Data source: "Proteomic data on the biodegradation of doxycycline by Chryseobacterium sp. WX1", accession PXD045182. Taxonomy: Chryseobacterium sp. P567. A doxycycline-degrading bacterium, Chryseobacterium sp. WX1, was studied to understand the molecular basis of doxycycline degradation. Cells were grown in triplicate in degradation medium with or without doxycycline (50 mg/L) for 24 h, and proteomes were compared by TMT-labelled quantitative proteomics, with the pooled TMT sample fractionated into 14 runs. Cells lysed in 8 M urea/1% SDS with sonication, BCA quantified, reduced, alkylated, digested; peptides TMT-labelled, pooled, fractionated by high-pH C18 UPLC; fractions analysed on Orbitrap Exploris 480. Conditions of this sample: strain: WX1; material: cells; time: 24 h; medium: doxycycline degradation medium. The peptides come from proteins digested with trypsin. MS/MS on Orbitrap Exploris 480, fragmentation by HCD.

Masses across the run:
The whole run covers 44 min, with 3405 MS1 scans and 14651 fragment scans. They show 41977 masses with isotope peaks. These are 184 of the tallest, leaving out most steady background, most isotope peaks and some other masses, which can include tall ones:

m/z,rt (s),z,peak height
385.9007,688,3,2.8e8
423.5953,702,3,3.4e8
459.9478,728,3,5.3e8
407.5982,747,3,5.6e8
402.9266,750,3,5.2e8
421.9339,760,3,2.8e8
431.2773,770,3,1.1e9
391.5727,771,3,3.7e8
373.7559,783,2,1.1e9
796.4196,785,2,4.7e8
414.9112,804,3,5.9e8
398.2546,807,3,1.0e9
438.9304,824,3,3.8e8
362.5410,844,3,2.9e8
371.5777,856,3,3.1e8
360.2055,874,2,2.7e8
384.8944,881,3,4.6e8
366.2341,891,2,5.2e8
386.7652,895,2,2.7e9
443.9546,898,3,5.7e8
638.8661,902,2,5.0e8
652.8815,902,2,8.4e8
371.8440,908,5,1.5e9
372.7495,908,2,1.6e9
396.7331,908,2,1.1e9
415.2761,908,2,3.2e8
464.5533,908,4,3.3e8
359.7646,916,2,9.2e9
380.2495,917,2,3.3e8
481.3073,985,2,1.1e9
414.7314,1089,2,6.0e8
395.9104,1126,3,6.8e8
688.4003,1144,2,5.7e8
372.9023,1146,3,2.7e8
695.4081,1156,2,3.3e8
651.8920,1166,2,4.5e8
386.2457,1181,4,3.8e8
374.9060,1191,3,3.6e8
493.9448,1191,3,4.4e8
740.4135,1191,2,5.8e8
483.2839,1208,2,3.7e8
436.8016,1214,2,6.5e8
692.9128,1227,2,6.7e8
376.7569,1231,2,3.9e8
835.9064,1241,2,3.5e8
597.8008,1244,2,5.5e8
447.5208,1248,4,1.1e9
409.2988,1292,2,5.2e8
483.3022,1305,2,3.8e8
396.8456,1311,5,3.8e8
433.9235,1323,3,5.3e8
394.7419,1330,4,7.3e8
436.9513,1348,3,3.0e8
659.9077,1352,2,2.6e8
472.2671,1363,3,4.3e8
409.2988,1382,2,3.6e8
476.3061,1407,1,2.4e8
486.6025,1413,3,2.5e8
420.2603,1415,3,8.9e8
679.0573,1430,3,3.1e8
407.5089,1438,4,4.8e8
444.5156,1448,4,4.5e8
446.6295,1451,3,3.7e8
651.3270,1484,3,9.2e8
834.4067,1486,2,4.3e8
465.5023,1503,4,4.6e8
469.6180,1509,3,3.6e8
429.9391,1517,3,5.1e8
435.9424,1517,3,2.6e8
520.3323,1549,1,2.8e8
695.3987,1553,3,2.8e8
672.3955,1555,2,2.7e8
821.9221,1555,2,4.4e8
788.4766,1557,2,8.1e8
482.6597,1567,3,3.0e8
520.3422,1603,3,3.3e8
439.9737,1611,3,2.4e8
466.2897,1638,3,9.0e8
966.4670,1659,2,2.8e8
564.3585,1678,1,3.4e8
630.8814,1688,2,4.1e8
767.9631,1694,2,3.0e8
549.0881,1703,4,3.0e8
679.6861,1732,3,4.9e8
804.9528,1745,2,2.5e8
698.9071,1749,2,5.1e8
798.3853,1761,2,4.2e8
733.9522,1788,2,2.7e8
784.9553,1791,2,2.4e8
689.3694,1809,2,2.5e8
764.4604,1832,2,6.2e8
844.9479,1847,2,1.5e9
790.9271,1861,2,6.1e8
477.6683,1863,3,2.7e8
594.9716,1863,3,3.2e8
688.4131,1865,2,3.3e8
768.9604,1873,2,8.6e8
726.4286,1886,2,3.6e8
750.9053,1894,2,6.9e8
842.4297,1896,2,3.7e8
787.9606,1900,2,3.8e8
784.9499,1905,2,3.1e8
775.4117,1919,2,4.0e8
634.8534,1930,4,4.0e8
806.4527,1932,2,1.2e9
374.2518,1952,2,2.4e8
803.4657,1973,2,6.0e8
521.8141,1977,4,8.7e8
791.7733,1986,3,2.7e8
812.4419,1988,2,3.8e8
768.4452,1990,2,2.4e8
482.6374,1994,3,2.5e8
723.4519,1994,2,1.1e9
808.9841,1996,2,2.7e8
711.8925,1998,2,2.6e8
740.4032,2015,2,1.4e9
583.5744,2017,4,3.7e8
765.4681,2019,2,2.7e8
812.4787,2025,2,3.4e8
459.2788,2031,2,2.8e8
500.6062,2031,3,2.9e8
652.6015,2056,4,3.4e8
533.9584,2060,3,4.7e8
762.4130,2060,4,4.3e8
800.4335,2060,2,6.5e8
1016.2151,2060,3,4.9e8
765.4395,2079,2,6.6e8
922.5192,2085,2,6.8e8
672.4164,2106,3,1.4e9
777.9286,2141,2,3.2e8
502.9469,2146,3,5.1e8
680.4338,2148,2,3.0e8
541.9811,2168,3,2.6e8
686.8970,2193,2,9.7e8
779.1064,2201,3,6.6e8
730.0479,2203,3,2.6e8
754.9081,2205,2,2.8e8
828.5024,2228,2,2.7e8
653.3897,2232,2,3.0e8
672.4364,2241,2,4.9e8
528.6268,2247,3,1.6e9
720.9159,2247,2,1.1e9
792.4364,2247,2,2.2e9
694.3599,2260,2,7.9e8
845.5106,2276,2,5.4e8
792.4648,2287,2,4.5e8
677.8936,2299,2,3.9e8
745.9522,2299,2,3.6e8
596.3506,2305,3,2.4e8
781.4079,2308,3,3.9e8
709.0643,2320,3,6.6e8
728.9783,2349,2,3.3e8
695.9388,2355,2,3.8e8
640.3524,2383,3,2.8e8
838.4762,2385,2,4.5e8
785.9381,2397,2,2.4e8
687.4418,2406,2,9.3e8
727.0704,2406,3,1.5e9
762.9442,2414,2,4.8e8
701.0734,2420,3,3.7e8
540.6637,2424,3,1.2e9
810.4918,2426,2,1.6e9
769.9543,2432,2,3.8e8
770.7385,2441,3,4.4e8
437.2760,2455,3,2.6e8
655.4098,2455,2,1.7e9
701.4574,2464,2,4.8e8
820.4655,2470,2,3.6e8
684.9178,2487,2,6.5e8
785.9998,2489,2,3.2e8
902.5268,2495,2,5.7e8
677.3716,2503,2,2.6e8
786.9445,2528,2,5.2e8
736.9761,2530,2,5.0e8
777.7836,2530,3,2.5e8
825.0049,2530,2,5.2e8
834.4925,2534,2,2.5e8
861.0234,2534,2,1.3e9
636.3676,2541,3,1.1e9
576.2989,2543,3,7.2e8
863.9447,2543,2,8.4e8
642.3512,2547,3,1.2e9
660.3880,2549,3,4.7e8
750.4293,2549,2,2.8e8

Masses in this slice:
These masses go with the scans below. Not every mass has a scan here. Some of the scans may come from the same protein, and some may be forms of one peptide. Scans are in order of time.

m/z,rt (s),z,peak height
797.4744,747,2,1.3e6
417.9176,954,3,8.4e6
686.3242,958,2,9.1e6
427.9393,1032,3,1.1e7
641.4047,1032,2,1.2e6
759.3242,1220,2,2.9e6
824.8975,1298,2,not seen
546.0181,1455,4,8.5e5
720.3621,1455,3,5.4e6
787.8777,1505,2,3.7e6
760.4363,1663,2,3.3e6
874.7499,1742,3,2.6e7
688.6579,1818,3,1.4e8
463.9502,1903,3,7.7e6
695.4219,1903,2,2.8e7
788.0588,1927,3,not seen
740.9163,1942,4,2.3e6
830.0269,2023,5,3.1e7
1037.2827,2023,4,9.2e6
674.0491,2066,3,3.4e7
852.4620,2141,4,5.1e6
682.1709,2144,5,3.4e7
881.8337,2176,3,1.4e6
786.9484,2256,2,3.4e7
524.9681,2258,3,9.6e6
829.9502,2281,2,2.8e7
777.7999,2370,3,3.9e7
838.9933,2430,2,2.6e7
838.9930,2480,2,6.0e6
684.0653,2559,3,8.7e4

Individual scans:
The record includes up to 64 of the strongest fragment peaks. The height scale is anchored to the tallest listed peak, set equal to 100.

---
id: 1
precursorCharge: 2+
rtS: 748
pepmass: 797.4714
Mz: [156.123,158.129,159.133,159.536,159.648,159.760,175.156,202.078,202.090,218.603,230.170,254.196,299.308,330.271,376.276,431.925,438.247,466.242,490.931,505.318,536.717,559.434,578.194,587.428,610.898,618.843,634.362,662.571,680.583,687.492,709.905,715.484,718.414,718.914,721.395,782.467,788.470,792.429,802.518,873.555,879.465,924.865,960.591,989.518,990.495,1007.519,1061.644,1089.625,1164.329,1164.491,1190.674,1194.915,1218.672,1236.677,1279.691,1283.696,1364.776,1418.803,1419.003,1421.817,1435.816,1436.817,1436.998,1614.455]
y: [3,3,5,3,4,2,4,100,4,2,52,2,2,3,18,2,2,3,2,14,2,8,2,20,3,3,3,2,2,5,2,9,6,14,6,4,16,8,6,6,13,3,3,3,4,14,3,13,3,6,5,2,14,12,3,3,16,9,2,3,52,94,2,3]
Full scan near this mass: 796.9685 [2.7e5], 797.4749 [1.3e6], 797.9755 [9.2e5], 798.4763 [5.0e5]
Putative IDs: {"(tmt)-K(tmt)QSASEEK(tmt)": 0.99}
Identified fragments:
230.170,cleaved tag
376.276,y1
505.318,y2
559.434,a1
587.428,b1
634.362,y3
687.492,a2
715.484,b2
721.395,y4
788.470,precursor-H2O++
792.429,y5
802.518,b3
873.555,b4
879.465,y6
960.591,b5
989.518,y7-H2O
990.495,y7-NH3
1007.519,y7
1089.625,b6
1190.674,a7
1218.672,b7

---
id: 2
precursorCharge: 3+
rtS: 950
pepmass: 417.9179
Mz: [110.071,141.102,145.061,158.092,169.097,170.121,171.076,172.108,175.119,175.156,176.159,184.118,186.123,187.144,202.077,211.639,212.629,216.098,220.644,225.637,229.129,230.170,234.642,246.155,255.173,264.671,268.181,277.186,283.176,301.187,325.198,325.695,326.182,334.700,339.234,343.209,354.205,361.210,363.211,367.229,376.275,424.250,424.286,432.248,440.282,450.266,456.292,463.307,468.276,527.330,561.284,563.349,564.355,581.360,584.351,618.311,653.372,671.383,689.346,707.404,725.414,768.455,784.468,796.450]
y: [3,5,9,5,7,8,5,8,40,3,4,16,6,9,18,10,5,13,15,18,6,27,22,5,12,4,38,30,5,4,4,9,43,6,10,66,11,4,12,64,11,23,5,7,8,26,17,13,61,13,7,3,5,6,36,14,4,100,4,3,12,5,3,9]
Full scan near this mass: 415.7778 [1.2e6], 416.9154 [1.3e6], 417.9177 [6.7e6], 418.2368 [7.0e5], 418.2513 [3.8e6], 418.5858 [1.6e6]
Putative IDs: {"(tmt)-HTISGALPAR": 0.99}
Identified fragments:
110.071,immonium H
141.102,int. PA-CO
145.061,int. SG
158.092,y1-NH3
169.097,int. PA
172.108,y3++
175.119,y1
184.118,b1++
216.098,int. SGA
225.637,b2-H2O++
229.129,y2-NH3
230.170,cleaved tag
234.642,b2++
246.155,y2
325.198,y3-H2O
325.695,b4-H2O++
326.182,y3-NH3
334.700,b4++
339.234,a1
343.209,y3
354.205,b5-H2O++
363.211,b5++
367.229,b1
440.282,a2
450.266,b2-H2O
456.292,y4
468.276,b2
527.330,y5
563.349,b3-H2O
581.360,b3
584.351,y6
653.372,y7-H2O
671.383,y7
707.404,b5-H2O
725.414,b5
768.455,a6
784.468,y8
796.450,b6

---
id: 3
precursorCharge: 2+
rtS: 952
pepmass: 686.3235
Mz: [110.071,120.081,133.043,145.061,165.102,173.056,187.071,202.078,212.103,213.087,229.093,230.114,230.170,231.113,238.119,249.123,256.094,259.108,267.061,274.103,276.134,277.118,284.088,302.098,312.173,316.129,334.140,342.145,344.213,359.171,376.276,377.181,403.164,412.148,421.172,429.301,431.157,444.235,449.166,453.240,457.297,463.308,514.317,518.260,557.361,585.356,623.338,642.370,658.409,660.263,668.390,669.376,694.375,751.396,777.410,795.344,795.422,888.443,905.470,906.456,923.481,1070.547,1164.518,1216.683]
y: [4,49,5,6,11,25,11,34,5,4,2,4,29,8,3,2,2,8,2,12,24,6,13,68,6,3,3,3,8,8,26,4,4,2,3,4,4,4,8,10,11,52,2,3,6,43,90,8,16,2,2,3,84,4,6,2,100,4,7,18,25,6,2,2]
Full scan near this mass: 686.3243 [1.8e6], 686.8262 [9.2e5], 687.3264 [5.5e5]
Putative IDs: {"DGEFQTAC(cam)SK(tmt)": 0.99}
Identified fragments:
120.081,immonium F
133.043,immonium C(cam)
145.061,a2
173.056,b2
187.071,int. GE
212.103,int. QT-H2O
230.114,int. QT
230.170,cleaved tag
249.123,int. EF-CO
259.108,int. EF-H2O
274.103,a3
276.134,int. FQ
277.118,int. EF
284.088,b3-H2O
302.098,b3
316.129,int. GEF-H2O
334.140,int. GEF
359.171,int. FQT-H2O
376.276,y1
377.181,int. FQT
421.172,a4
431.157,b4-H2O
449.166,b4
453.240,y6-H2O++
463.308,y2
623.338,y3
660.263,b6-H2O
694.375,y4
777.410,y5-H2O
795.422,y5
905.470,y6-H2O
906.456,y6-NH3
923.481,y6
1070.547,y7

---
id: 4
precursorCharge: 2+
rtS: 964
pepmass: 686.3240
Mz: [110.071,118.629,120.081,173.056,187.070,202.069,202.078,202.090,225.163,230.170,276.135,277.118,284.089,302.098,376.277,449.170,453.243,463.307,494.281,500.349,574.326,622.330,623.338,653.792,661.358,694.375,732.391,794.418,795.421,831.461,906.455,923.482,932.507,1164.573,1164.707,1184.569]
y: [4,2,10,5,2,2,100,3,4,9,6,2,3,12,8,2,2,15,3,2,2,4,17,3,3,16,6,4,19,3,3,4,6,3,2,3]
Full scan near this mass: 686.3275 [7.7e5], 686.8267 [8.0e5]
The same precursor as scan 3 and at about the same time. The peaks in common include scan 3's b3, b4, y1, y2, y3, y4, y5 and y6.
Putative IDs: {"DGEFQTAC(cam)SK(tmt)": 0.99}
Identified fragments:
120.081,immonium F
173.056,b2
230.170,cleaved tag
284.089,b3-H2O
302.098,b3
376.277,y1
449.170,b4
453.243,y6-H2O++
463.307,y2
623.338,y3
694.375,y4
795.421,y5
906.455,y6-NH3
923.482,y6

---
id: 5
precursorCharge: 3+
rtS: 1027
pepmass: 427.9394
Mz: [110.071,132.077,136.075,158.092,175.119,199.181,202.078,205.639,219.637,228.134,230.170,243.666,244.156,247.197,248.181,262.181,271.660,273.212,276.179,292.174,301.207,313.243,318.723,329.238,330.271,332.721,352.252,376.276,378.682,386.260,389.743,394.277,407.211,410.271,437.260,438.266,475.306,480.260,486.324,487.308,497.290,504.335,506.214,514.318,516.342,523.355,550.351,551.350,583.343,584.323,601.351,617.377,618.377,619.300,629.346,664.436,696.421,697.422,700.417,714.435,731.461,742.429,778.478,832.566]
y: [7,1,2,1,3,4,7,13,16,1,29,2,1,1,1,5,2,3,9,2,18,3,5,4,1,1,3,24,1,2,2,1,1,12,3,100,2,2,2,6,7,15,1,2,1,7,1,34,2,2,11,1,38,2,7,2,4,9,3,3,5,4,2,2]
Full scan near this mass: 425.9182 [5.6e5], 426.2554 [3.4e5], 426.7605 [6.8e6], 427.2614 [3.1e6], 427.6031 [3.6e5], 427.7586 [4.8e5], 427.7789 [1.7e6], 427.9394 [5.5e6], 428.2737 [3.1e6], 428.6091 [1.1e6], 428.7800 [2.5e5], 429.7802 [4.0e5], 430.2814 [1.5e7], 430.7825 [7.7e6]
Putative IDs: {"(tmt)-AHLINQK(tmt)": 0.99}
Identified fragments:
110.071,immonium H
219.637,b2++
228.134,int. IN
230.170,cleaved tag
244.156,y2-NH3++
273.212,a1
276.179,b3++
301.207,b1
332.721,b4++
376.276,y1
389.743,b5++
410.271,a2
438.266,b2
486.324,y2-H2O
487.308,y2-NH3
504.335,y2
523.355,a3
551.350,b3
601.351,y3-NH3
618.377,y3
664.436,b4
714.435,y4-NH3
731.461,y4
778.478,b5

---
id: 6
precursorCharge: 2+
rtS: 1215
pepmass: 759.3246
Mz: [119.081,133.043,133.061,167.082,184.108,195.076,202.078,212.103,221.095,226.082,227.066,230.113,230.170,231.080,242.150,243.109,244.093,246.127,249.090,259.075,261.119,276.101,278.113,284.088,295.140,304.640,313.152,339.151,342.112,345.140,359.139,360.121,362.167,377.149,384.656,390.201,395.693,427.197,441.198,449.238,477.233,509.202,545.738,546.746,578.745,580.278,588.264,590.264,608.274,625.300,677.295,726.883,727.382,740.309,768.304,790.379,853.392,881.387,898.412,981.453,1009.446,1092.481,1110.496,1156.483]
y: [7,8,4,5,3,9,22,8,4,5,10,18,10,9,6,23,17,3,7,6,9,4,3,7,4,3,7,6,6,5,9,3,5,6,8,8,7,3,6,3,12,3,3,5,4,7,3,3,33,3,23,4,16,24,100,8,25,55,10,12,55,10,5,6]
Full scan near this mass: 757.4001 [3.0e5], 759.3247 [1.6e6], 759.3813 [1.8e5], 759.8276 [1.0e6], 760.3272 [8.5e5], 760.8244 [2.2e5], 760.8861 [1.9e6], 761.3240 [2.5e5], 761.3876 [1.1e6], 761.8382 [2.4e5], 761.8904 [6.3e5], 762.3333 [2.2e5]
Putative IDs: {"(tmt)-C(cam)SMC(cam)IQM(ox)TQN": 0.99}
Identified fragments:
133.043,immonium C(cam)
133.061,y1
212.103,int. TQ-H2O
221.095,int. M(ox)T-CO
230.113,int. TQ
230.170,cleaved tag
231.080,int. M(ox)T-H2O
242.150,int. IQ
243.109,y2-H2O
244.093,y2-NH3
249.090,int. M(ox)T
261.119,y2
276.101,int. QM(ox)
345.140,y3-NH3
359.139,int. QM(ox)T-H2O
362.167,y3
377.149,int. QM(ox)T
390.201,b1
449.238,a2
477.233,b2
509.202,y4
580.278,a3
590.264,b3-H2O
608.274,b3
740.309,a4
768.304,b4
853.392,a5
881.387,b5
981.453,a6
1009.446,b6
1092.481,b7-CH4SO
1156.483,b7

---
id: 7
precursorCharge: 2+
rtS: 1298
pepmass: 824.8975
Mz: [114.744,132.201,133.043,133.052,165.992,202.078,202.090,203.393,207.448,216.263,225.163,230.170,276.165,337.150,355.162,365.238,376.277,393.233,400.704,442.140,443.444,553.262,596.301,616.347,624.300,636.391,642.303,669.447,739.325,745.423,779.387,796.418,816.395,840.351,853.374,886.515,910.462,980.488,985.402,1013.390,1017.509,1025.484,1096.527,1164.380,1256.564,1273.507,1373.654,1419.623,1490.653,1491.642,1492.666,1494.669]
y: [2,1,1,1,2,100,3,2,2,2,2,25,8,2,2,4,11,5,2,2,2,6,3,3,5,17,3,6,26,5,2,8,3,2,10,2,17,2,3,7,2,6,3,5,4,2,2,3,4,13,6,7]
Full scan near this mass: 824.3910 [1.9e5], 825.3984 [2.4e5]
Putative IDs: {"(tmt)-YC(cam)AN(deam)NC(cam)PYK(tmt)": 0.99}
Identified fragments:
133.043,immonium C(cam)
230.170,cleaved tag
365.238,a1
376.277,y1
393.233,b1
553.262,b2
596.301,a3
624.300,b3
636.391,y3
739.325,b4
779.387,y4-NH3
796.418,y4
816.395,precursor-NH3++
853.374,b5
910.462,y5
985.402,a6
1013.390,b6
1025.484,y6
1096.527,y7
1256.564,y8
1273.507,b8

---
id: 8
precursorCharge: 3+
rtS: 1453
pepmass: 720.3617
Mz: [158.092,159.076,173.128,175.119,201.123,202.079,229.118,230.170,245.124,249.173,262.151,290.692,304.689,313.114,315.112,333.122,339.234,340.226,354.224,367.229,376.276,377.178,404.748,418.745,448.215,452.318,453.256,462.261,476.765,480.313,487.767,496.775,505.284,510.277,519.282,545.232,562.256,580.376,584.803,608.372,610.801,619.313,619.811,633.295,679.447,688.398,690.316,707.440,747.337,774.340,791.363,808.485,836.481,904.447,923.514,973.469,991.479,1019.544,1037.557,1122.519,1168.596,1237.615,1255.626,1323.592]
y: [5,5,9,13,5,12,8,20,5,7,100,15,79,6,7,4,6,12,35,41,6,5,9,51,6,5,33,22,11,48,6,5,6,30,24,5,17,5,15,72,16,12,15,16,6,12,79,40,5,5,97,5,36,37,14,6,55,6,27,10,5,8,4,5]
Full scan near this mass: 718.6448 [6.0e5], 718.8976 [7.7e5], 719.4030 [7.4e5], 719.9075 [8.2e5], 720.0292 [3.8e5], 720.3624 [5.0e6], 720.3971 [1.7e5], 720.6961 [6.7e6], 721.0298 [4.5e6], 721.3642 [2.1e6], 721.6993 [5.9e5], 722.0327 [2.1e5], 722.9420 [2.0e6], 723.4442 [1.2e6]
Putative IDs: {"(tmt)-HIQVESNMSLTGANADSR": 0.99}
Identified fragments:
158.092,y1-NH3
159.076,int. TG
173.128,int. SL-CO
175.119,y1
201.123,int. SL
229.118,int. VE
230.170,cleaved tag
245.124,y2-NH3
262.151,y2
304.689,b3++
315.112,int. SNM-H2O
333.122,int. SNM
339.234,a1
354.224,b4++
367.229,b1
377.178,y3
418.745,b5++
448.215,y4
452.318,a2
453.256,b6-H2O++
462.261,b6++
480.313,b2
510.277,b7-H2O++
519.282,b7++
545.232,y5-NH3
562.256,y5
580.376,a3
584.803,b8++
608.372,b3
619.313,b9-H2O++
619.811,b9-NH3++
633.295,y6
679.447,a4
690.316,y7
707.440,b4
774.340,y8-NH3
791.363,y8
808.485,a5
836.481,b5
904.447,y9
923.514,b6
973.469,y10-H2O
991.479,y10
1019.544,b7-H2O
1037.557,b7
1122.519,y11
1168.596,b8
1237.615,b9-H2O
1255.626,b9
1323.592,y13

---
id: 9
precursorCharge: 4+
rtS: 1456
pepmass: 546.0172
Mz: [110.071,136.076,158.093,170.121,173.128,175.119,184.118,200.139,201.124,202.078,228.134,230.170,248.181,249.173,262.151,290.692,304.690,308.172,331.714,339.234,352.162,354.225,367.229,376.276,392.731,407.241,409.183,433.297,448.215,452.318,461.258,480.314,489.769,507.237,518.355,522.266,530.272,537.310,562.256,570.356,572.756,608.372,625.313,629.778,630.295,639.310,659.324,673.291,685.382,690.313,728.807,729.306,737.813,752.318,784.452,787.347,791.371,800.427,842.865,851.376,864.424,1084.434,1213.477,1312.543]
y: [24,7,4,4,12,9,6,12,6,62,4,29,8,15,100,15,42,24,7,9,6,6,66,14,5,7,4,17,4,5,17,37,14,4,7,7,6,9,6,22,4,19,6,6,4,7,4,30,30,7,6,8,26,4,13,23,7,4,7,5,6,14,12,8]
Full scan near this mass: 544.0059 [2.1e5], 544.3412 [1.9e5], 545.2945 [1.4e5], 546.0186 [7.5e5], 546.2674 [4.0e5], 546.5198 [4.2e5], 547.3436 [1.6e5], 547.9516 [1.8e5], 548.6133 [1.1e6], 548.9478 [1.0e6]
Putative IDs: unknown

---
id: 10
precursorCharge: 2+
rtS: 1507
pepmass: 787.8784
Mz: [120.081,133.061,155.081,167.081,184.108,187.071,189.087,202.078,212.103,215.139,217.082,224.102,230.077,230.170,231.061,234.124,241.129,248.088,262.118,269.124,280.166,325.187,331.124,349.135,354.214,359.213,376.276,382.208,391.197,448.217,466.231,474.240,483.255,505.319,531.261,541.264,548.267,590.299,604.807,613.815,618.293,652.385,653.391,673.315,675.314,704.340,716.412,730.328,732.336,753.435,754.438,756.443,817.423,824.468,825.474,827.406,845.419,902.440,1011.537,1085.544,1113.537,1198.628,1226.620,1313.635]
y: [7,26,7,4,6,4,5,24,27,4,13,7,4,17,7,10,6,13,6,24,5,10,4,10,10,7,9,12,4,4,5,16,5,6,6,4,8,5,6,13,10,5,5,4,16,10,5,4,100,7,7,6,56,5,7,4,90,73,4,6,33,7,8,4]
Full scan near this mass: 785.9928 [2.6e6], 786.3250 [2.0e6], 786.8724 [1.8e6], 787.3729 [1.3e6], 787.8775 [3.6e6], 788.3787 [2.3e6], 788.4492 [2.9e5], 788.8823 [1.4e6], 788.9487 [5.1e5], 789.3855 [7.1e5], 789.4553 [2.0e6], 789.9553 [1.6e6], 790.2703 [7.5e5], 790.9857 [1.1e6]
Putative IDs: {"(tmt)-EDGSGGIGPNLTDN": 0.99}
Identified fragments:
133.061,y1
155.081,int. GP
184.108,int. PN-CO
189.087,int. TD-CO
212.103,int. PN
215.139,int. LT
217.082,int. TD
230.077,y2-H2O
230.170,cleaved tag
231.061,y2-NH3
248.088,y2
269.124,int. GPN
325.187,int. PNL
331.124,y3-H2O
349.135,y3
359.213,b1
382.208,int. IGPN
474.240,b2
531.261,b3
541.264,int. PNLTD
590.299,a4
618.293,b4
673.315,y6
675.314,b5
704.340,a6
732.336,b6
817.423,a7
827.406,b7-H2O
845.419,b7
902.440,b8
1085.544,a10
1113.537,b10
1198.628,a11
1226.620,b11

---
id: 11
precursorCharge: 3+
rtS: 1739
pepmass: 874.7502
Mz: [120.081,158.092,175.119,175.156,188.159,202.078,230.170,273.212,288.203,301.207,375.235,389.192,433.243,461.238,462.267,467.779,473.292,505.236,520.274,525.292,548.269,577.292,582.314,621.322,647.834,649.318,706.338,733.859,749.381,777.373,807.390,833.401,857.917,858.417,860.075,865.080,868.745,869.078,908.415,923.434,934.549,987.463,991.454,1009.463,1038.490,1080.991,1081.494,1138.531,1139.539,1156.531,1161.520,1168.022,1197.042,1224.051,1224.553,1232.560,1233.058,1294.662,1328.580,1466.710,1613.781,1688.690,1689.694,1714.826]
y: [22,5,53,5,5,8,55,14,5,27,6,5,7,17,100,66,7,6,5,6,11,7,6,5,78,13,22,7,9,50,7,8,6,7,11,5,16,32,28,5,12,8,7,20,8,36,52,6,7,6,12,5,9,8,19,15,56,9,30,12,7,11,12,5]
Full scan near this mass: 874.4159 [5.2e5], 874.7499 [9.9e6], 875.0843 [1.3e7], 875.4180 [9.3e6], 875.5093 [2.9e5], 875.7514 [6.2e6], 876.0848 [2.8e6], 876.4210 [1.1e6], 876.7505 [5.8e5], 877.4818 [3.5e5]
Putative IDs: {"(tmt)-AC(cam)STGAMTFGDMNDK(tmt)DSSIR": 0.99}
Identified fragments:
120.081,immonium F
158.092,y1-NH3
175.119,y1
230.170,cleaved tag
273.212,a1
288.203,y2
301.207,b1
375.235,y3
433.243,a2
461.238,b2
462.267,y4
467.779,y6++
473.292,int. DK(tmt)
520.274,a3
525.292,y7++
548.269,b3
577.292,y5
582.314,y8++
621.322,a4
647.834,y9++
649.318,b4
706.338,b5
733.859,y11++
749.381,a6
777.373,b6
807.390,y12++
857.917,y13++
858.417,y13++ 13C
868.745,precursor-H2O+++
869.078,precursor-NH3+++
908.415,b7
923.434,y14++
934.549,y6
987.463,y16++
991.454,b8-H2O
1009.463,b8
1080.991,b16++
1081.494,b16++ 13C
1138.531,b9-H2O
1139.539,b9-H2O 13C
1156.531,b9
1161.520,y19++
1168.022,b18++
1294.662,y9
1328.580,b11
1466.710,y11
1613.781,y12
1688.690,b14
1689.694,b14 13C
1714.826,y13

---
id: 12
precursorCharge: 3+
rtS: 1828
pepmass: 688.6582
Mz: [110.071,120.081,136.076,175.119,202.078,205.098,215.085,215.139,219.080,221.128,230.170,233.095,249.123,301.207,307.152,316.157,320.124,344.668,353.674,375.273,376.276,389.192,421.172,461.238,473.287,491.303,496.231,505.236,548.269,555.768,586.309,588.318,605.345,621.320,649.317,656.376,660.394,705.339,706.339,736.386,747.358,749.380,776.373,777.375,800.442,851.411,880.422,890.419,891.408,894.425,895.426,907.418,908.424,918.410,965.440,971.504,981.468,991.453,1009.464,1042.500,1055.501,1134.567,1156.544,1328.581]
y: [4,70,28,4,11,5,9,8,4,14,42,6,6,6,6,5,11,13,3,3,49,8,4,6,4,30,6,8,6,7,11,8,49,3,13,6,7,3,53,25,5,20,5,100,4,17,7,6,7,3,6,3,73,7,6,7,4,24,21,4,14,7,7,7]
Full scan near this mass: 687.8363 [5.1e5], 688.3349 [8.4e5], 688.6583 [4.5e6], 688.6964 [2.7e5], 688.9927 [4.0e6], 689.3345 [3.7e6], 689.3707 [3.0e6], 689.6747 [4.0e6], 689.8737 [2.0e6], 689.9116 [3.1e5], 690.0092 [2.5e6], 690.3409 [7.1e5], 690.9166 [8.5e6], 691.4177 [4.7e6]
Compared with scan 11, the neutral mass is about 558.28 Da lighter. Recurring here: scan 11's b2, b3, b4, b5, b6, b7, b8 and b11. Shifted by that mass: that scan's y6 to 376.276 (y1 here), y9 to 736.386 (y4 here), y12 to 1055.501 (y7 here).
Putative IDs: {"(tmt)-AC(cam)STGAMTFGDMNDK(tmt)": 0.99}
Identified fragments:
120.081,immonium F
205.098,int. FG
215.085,int. MT-H2O
221.128,int. TF-CO
230.170,cleaved tag
233.095,int. MT
249.123,int. TF
301.207,b1
320.124,int. FGD
376.276,y1
421.172,int. TFGD
461.238,b2
473.287,y2-H2O
491.303,y2
548.269,b3
588.318,y3-NH3
605.345,y3
621.320,a4
649.317,b4
706.339,b5
736.386,y4
749.380,a6
777.375,b6
851.411,y5
880.422,a7
891.408,y6-NH3
908.424,b7
981.468,a8
991.453,b8-H2O
1009.464,b8
1055.501,y7
1328.581,b11

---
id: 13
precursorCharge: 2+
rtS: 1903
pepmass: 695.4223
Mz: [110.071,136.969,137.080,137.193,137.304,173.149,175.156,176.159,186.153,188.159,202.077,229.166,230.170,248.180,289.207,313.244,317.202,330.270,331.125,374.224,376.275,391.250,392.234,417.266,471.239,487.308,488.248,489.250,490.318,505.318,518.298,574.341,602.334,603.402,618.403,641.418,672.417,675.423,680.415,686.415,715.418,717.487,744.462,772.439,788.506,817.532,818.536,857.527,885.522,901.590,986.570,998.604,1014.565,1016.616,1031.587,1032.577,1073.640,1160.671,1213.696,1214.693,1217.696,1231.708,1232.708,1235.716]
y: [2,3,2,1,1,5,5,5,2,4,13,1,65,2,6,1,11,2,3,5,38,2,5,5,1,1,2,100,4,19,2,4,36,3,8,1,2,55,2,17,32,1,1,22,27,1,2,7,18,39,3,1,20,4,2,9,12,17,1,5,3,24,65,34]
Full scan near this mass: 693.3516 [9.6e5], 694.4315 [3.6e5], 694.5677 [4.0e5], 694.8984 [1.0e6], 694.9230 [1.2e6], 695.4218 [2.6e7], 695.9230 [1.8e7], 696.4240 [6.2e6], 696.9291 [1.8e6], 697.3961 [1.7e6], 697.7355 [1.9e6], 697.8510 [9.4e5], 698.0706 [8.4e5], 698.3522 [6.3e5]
Putative IDs: {"(tmt)-SGDIIGLEK(tmt)": 0.99}
Identified fragments:
230.170,cleaved tag
289.207,a1
317.202,b1
374.224,b2
376.275,y1
471.239,b3-H2O
487.308,y2-H2O
489.250,b3
505.318,y2
574.341,a4
602.334,b4
618.403,y3
675.423,y4
686.415,precursor-H2O++
715.418,b5
772.439,b6
788.506,y5
857.527,a7
885.522,b7
901.590,y6
986.570,a8
998.604,y7-H2O
1014.565,b8
1016.616,y7
1073.640,y8

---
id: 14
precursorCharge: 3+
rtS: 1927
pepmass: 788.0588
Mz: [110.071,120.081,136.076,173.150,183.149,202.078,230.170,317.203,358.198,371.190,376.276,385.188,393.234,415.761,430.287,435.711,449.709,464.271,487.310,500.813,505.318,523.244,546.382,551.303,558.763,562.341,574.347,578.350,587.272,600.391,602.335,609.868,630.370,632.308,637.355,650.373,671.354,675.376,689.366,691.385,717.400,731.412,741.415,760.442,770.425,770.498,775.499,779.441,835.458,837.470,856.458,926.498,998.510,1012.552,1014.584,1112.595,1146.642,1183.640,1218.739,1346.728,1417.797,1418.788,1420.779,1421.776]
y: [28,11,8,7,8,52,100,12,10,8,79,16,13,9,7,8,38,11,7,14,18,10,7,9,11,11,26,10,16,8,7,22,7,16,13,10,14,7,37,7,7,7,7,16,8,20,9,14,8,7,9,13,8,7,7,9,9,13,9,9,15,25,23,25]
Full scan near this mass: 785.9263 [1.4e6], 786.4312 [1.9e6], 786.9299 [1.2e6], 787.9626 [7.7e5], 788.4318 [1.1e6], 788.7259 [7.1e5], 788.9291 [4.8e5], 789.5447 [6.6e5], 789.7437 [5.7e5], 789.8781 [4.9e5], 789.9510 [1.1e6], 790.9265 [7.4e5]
Putative IDs: {"(tmt)-TGEDHEFAGIQLQNTLM(ox)GR": 0.90}
Identified fragments:
110.071,immonium H
120.081,immonium F
230.170,cleaved tag
385.188,b5++
449.709,b6++
523.244,b7++
558.763,b8++
587.272,b9++
632.308,b4
1012.552,y9-CH4SO

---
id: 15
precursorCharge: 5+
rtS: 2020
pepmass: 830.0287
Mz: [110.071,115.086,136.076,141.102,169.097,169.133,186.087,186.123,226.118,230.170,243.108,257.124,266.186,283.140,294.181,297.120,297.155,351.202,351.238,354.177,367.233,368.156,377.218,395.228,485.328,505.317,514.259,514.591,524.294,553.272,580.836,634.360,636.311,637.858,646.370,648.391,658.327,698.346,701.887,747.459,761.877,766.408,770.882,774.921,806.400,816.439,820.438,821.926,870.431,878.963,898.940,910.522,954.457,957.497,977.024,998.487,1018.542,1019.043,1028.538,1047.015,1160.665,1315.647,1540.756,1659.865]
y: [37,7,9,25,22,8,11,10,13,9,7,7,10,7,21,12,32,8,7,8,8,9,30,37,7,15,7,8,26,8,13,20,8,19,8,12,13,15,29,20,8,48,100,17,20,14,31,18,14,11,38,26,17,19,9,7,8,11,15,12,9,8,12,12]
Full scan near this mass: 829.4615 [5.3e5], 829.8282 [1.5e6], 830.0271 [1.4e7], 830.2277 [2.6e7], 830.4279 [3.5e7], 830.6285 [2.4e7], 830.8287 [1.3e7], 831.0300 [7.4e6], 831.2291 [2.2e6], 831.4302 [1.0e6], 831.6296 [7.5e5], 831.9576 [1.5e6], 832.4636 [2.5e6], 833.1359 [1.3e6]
Putative IDs: {"(tmt)-IAAYVYHINQEQPPVTPAQGGAAPQGTEAHWEK(tmt)E": 0.99}
Identified fragments:
110.071,immonium H
136.076,immonium Y
141.102,int. PA-CO
169.097,int. PA
186.087,int. QG
226.118,int. QP
230.170,cleaved tag
243.108,int. NQ
257.124,int. AQG
283.140,int. PQG
294.181,int. PPV
297.155,int. PAQ
354.177,int. PAQG
395.228,int. PPVT
485.328,b3
505.317,y2
514.259,y11+++
514.591,y11+++ 13C
524.294,b7++
580.836,b8++
634.360,y3
637.858,b9++
648.391,b4
658.327,y9++
698.346,y18+++
701.887,b10++
747.459,b5
761.877,y11-H2O++
766.408,b11++
770.882,y11++
806.400,y12++
820.438,y4
821.926,b12-NH3++
870.431,y14++
878.963,b13++
898.940,y15++
910.522,b6
954.457,y16-NH3++
957.497,y5
977.024,b15++
998.487,y17++
1018.542,b16-H2O++
1019.043,b16-NH3++
1028.538,y6
1047.015,y18++
1160.665,b8
1315.647,y9
1540.756,y11
1659.865,b12

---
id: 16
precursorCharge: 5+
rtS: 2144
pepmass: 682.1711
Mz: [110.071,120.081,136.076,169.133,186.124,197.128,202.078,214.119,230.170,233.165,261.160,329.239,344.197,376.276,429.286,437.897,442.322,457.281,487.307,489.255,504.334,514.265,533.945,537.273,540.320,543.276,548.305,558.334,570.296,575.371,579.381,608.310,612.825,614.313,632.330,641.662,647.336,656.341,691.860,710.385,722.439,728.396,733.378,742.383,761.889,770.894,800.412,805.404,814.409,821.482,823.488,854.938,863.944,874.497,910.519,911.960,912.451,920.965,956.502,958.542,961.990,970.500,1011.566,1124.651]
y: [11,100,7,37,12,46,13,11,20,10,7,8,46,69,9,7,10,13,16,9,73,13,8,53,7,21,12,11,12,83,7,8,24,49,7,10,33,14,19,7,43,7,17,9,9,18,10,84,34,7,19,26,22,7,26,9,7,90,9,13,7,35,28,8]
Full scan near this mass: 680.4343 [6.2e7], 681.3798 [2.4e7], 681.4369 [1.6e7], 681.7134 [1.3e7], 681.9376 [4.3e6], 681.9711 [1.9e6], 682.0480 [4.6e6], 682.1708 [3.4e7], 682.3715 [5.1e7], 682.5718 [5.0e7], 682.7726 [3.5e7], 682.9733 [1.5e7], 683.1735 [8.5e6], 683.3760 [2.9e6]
Putative IDs: {"(tmt)-VIHGGQHHESATGSVNVPVFLTSTFAQK(tmt)": 0.99}
Identified fragments:
110.071,immonium H
120.081,immonium F
169.133,int. VP-CO
186.124,int. VN-CO
197.128,int. VP
214.119,int. VN
230.170,cleaved tag
233.165,int. FL-CO
261.160,int. FL
329.239,b1
344.197,int. PVF
376.276,y1
437.897,b10+++
442.322,b2
457.281,int. PVFL
487.307,y2-NH3
504.334,y2
514.265,b13+++
543.276,b14+++
548.305,b8++
575.371,y3
579.381,b3
612.825,b9++
614.313,b16+++
647.336,b17+++
656.341,b10++
691.860,b11++
722.439,y4
733.378,b12-H2O++
742.383,b12++
761.889,b13-H2O++
770.894,b13++
805.404,b14-H2O++
814.409,b14++
821.482,b6
823.488,y5
854.938,b15-H2O++
863.944,b15++
910.519,y6
911.960,b16-H2O++
912.451,b16-NH3++
920.965,b16++
958.542,b7
961.990,b17-NH3++
970.500,b17++
1011.566,y7
1124.651,y8

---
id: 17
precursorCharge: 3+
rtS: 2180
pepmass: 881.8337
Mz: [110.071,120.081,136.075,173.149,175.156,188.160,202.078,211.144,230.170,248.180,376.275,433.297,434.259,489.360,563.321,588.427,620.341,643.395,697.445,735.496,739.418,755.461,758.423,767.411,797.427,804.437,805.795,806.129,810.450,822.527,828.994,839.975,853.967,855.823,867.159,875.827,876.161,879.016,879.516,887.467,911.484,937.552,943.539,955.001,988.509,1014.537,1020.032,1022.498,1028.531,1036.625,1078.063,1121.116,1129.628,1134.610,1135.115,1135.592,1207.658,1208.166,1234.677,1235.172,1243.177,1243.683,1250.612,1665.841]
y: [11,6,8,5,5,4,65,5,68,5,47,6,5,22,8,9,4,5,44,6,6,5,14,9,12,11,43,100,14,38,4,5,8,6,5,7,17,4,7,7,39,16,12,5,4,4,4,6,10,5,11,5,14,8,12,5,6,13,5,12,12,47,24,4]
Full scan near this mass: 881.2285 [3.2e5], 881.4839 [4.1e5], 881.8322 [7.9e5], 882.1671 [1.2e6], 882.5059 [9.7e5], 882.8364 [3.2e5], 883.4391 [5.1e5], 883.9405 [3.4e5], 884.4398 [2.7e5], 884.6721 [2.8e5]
Putative IDs: {"LDGK(tmt)DETFDK(tmt)VDSFVIK(tmt)": 0.99}
Identified fragments:
120.081,immonium F
230.170,cleaved tag
376.275,y1
489.360,y2
588.427,y3
643.395,b4
697.445,y8++
735.496,y4
758.423,b5
804.437,b10++
805.795,y15+++
806.129,y15+++ 13C
822.527,y5
853.967,b11++
875.827,precursor-H2O+++
876.161,precursor-NH3+++
879.016,y11++
879.516,y11++ 13C
887.467,b6
911.484,b12++
937.552,y6
943.539,y12++
955.001,b13++
988.509,b7
1028.531,b14++
1036.625,y7
1078.063,b15++
1134.610,b16++
1135.115,b16++ 13C
1135.592,b8
1250.612,b9

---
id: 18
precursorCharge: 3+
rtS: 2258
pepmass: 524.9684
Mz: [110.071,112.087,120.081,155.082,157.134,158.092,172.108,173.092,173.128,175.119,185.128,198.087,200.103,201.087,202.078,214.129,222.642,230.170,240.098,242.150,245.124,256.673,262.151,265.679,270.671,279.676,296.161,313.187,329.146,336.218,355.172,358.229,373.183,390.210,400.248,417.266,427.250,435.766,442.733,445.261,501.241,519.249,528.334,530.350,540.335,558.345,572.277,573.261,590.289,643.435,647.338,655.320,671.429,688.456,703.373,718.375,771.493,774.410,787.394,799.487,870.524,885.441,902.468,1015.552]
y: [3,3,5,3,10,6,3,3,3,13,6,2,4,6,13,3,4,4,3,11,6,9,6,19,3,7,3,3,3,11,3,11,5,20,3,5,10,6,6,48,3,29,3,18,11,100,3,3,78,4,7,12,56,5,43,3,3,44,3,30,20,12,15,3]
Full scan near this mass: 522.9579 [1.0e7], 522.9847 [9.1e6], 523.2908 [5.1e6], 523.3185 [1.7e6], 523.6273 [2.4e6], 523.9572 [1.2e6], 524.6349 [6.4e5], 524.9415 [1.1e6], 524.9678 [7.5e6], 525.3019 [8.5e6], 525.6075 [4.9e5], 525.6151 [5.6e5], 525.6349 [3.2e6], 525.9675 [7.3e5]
Putative IDs: {"(tmt)-QSILQALAEQSR": 0.99}
Identified fragments:
112.087,immonium R-NH3
157.134,int. AL-CO
158.092,y1-NH3
172.108,int. QA-CO
173.092,int. AE-CO
175.119,y1
185.128,int. AL
200.103,int. QA
201.087,int. AE
230.170,cleaved tag
242.150,int. LQ
245.124,y2-NH3
262.151,y2
313.187,int. LQA
329.146,int. AEQ
358.229,b1
373.183,y3-NH3
390.210,y3
417.266,a2
427.250,b2-H2O
442.733,y8-H2O++
445.261,b2
501.241,y4-H2O
519.249,y4
530.350,a3
540.335,b3-H2O
558.345,b3
572.277,y5-H2O
573.261,y5-NH3
590.289,y5
643.435,a4
671.429,b4
703.373,y6
771.493,a5
774.410,y7
799.487,b5
870.524,b6
885.441,y8-NH3
902.468,y8
1015.552,y9

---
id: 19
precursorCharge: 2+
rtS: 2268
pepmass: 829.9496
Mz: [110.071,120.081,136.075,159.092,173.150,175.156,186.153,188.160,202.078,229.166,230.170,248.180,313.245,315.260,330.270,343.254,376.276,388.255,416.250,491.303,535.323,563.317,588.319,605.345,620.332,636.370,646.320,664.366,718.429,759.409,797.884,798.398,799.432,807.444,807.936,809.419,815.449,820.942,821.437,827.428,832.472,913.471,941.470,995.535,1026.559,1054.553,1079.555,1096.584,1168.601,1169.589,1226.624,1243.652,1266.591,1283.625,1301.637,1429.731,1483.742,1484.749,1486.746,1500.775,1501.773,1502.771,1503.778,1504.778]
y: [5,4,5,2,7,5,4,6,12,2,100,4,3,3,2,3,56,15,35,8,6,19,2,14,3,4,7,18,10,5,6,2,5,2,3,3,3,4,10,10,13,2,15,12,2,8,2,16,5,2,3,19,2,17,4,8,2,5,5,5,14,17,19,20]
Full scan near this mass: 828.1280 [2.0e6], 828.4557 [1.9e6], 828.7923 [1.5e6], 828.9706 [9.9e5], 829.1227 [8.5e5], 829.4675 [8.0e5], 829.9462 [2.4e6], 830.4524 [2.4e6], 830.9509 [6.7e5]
Putative IDs: {"(tmt)-WFTYNLNDK(tmt)": 0.99}
Identified fragments:
120.081,immonium F
136.075,immonium Y
159.092,immonium W
230.170,cleaved tag
376.276,y1
388.255,a1
416.250,b1
491.303,y2
535.323,a2
563.317,b2
588.319,y3-NH3
605.345,y3
636.370,a3
664.366,b3
718.429,y4
799.432,a4
809.419,b4-H2O
815.449,y5-NH3
820.942,precursor-H2O++
821.437,precursor-NH3++
827.428,b4
832.472,y5
913.471,a5
941.470,b5
995.535,y6
1026.559,a6
1054.553,b6
1079.555,y7-NH3
1096.584,y7
1168.601,b7
1226.624,y8-NH3
1243.652,y8
1266.591,b8-NH3
1283.625,b8

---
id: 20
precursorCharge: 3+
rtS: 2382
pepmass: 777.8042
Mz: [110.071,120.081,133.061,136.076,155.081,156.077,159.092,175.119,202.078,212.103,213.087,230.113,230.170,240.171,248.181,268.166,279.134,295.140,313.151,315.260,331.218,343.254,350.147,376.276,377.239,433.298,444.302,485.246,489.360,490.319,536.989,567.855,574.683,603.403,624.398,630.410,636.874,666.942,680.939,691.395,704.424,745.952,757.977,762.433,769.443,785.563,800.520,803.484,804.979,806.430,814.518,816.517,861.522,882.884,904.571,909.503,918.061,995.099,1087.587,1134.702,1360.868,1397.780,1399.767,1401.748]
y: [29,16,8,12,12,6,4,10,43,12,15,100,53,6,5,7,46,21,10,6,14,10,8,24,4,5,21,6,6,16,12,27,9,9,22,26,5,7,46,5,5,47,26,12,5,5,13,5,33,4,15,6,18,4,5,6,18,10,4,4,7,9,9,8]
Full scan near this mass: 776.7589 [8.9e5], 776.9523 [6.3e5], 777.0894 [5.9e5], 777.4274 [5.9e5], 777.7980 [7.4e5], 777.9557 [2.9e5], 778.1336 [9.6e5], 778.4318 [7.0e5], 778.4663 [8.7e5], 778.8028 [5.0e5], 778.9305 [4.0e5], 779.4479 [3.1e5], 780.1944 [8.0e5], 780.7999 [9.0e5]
Putative IDs: {"(tmt)-TIPYVVK(tmt)PHDIIPGIPN": 0.90}
Identified fragments:
110.071,immonium H
133.061,y1
136.076,immonium Y
212.103,y2-H2O
213.087,y2-NH3
230.113,y2
230.170,cleaved tag
268.166,int. IPG
331.218,b1
350.147,int. PHD
444.302,b2
630.410,b7++
704.424,b4
803.484,b5
804.979,b10++
816.517,int. PYVVK(tmt)
861.522,b11++
918.061,b12++
995.099,b14++

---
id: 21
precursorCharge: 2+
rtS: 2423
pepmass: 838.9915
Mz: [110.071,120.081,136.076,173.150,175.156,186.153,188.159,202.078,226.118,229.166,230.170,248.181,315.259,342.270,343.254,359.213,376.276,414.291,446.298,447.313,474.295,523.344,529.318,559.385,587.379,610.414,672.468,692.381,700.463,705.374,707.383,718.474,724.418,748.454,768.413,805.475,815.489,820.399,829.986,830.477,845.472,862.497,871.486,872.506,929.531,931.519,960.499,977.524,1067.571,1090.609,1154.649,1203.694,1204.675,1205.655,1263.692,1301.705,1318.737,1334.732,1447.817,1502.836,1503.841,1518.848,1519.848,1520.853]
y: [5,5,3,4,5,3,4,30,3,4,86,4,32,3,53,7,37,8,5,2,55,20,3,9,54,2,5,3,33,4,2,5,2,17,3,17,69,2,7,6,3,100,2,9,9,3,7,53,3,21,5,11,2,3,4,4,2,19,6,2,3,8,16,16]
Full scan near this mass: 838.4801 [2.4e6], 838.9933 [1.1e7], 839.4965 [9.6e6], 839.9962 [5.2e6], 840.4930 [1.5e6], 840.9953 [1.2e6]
Putative IDs: {"(tmt)-IMLLN(deam)GGPQFK(tmt)": 0.99}
Identified fragments:
120.081,immonium F
226.118,int. PQ
230.170,cleaved tag
315.259,a1
343.254,b1
376.276,y1
446.298,a2
474.295,b2
523.344,y2
559.385,a3
587.379,b3
672.468,a4
700.463,b4
748.454,y4
805.475,y5
815.489,b5
829.986,precursor-H2O++
830.477,precursor-NH3++
845.472,y6-NH3
862.497,y6
872.506,b6
929.531,b7
960.499,y7-NH3
977.524,y7
1090.609,y8
1154.649,b9
1203.694,y9
1301.705,b10
1334.732,y10

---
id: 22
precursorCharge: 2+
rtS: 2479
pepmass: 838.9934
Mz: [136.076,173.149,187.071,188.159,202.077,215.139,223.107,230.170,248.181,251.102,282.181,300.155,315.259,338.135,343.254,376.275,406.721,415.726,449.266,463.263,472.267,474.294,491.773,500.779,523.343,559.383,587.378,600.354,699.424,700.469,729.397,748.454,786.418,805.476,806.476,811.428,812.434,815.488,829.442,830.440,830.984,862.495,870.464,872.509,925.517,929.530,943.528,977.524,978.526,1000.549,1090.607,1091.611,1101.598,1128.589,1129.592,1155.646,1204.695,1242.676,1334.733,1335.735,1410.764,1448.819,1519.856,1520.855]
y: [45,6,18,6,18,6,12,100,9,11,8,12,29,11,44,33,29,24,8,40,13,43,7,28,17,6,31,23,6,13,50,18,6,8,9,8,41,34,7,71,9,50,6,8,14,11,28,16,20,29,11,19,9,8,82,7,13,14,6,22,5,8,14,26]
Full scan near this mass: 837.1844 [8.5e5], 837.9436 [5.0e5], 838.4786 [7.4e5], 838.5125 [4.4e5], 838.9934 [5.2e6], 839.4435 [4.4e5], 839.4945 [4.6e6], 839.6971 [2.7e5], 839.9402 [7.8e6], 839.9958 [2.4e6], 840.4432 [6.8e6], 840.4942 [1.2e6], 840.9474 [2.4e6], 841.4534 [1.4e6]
Same precursor as scan 21. Shared peaks include that scan's y1, y2, y4, y5, y6, y7, y8 and y10.
Putative IDs: {"(tmt)-IMLLN(deam)GGPQFK(tmt)": 0.99}
Identified fragments:
230.170,cleaved tag
315.259,a1
343.254,b1
376.275,y1
474.294,b2
523.343,y2
559.383,a3
587.378,b3
700.469,b4
748.454,y4
805.476,y5
815.488,b5
862.495,y6
872.509,b6
929.530,b7
977.524,y7
978.526,y7 13C
1090.607,y8
1334.733,y10

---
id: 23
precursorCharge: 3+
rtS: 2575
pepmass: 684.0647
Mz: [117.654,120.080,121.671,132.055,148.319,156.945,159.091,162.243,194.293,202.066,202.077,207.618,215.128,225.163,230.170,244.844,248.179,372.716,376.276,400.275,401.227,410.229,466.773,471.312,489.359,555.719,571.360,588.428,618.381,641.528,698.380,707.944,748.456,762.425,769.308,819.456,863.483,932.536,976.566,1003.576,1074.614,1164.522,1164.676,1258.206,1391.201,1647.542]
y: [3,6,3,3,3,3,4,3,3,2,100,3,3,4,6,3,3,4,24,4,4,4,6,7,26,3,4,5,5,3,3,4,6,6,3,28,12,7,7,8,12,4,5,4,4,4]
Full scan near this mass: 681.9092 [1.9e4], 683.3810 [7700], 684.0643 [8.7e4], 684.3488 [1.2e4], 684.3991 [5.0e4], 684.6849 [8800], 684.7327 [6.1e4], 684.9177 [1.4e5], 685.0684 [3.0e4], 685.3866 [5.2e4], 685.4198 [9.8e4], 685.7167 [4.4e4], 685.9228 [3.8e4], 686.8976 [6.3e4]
Putative IDs: {"(tmt)-GLAFGSGLAAIDC(cam)VLK(tmt)": 0.99}
Identified fragments:
120.080,immonium F
230.170,cleaved tag
376.276,y1
400.275,b2
471.312,b3
489.359,y2
588.428,y3
618.381,b4
748.456,y4
819.456,b7
863.483,y5
932.536,b8
976.566,y6
1003.576,b9
1074.614,b10

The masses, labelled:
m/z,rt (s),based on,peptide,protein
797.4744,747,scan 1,(tmt)-K(tmt)QSASEEK(tmt),C-type cytochrome (A0A411DP69)
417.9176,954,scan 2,(tmt)-HTISGALPAR,4Fe-4S dicluster domain-containing protein (A0A411DRM4)
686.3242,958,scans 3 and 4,DGEFQTAC(cam)SK(tmt),4Fe-4S dicluster domain-containing protein (A0A411DRM4)
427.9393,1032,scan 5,(tmt)-AHLINQK(tmt),4Fe-4S dicluster domain-containing protein (A0A411DRM4)
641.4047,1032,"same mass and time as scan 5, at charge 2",(tmt)-AHLINQK(tmt),4Fe-4S dicluster domain-containing protein (A0A411DRM4)
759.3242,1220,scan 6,(tmt)-C(cam)SMC(cam)IQM(ox)TQN,4Fe-4S dicluster domain-containing protein (A0A411DRM4)
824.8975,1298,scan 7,(tmt)-YC(cam)AN(deam)NC(cam)PYK(tmt),4Fe-4S dicluster domain-containing protein (A0A411DRM4)
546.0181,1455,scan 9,not assigned,-
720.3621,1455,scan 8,(tmt)-HIQVESNMSLTGANADSR,4Fe-4S dicluster domain-containing protein (A0A411DRM4)
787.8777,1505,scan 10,(tmt)-EDGSGGIGPNLTDN,C-type cytochrome (A0A411DP69)
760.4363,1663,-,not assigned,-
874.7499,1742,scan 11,(tmt)-AC(cam)STGAMTFGDMNDK(tmt)DSSIR,4Fe-4S dicluster domain-containing protein (A0A411DRM4)
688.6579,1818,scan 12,(tmt)-AC(cam)STGAMTFGDMNDK(tmt),4Fe-4S dicluster domain-containing protein (A0A411DRM4)
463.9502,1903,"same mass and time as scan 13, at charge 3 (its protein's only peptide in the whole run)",(tmt)-SGDIIGLEK(tmt),Molecular chaperone GroES (A0A411DNQ0) (rests on one peptide)
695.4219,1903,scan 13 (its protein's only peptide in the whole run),(tmt)-SGDIIGLEK(tmt),Molecular chaperone GroES (A0A411DNQ0) (rests on one peptide)
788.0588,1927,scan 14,(tmt)-TGEDHEFAGIQLQNTLM(ox)GR,4Fe-4S dicluster domain-containing protein (A0A411DRM4)
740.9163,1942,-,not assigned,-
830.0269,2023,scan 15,(tmt)-IAAYVYHINQEQPPVTPAQGGAAPQGTEAHWEK(tmt)E,C-type cytochrome (A0A411DP69)
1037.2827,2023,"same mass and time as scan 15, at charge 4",(tmt)-IAAYVYHINQEQPPVTPAQGGAAPQGTEAHWEK(tmt)E,C-type cytochrome (A0A411DP69)
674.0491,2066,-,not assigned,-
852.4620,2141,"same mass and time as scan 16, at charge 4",(tmt)-VIHGGQHHESATGSVNVPVFLTSTFAQK(tmt),Cystathionine gamma-synthase (A0AAD0YTK4)
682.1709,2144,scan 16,(tmt)-VIHGGQHHESATGSVNVPVFLTSTFAQK(tmt),Cystathionine gamma-synthase (A0AAD0YTK4)
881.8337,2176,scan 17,LDGK(tmt)DETFDK(tmt)VDSFVIK(tmt),4Fe-4S dicluster domain-containing protein (A0A411DRM4)
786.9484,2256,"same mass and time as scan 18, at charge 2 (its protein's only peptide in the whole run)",(tmt)-QSILQALAEQSR,rpoD (rests on one peptide)
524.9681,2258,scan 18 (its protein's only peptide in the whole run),(tmt)-QSILQALAEQSR,rpoD (rests on one peptide)
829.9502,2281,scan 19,(tmt)-WFTYNLNDK(tmt),4Fe-4S dicluster domain-containing protein (A0A411DRM4)
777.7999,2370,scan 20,(tmt)-TIPYVVK(tmt)PHDIIPGIPN,4Fe-4S dicluster domain-containing protein (A0A411DRM4)
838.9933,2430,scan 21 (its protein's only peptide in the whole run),(tmt)-IMLLN(deam)GGPQFK(tmt),VOC family protein (A0A411DMD6) (rests on one peptide)
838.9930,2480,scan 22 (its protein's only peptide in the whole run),(tmt)-IMLLN(deam)GGPQFK(tmt),VOC family protein (A0A411DMD6) (rests on one peptide)
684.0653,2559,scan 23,(tmt)-GLAFGSGLAAIDC(cam)VLK(tmt),Cystathionine gamma-synthase (A0AAD0YTK4)

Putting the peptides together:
- Scans 1, 10 and 15: 3 peptides of C-type cytochrome (EU348_13255, A0A411DP69, Chryseobacterium indologenes). These scans cover residues 93-100, 202-215 and 260-293 of its 293 residues.
- Scans 2, 3, 4, 5, 6, 7, 8, 11, 12, 14, 17, 19 and 20: 12 peptides of 4Fe-4S dicluster domain-containing protein (EU348_18225, A0A411DRM4, Chryseobacterium indologenes). These scans cover residues 76-92, 153-169, 277-294, 351-357, 676-694, 725-734, 884-892, 898-906, 935-944 and 958-987 of its 1020 residues.
- Scans 16 and 23: 2 peptides of Cystathionine gamma-synthase (EG352_09805, A0AAD0YTK4, Chryseobacterium indologenes). These scans cover residues 7-34 and 68-83 of its 379 residues.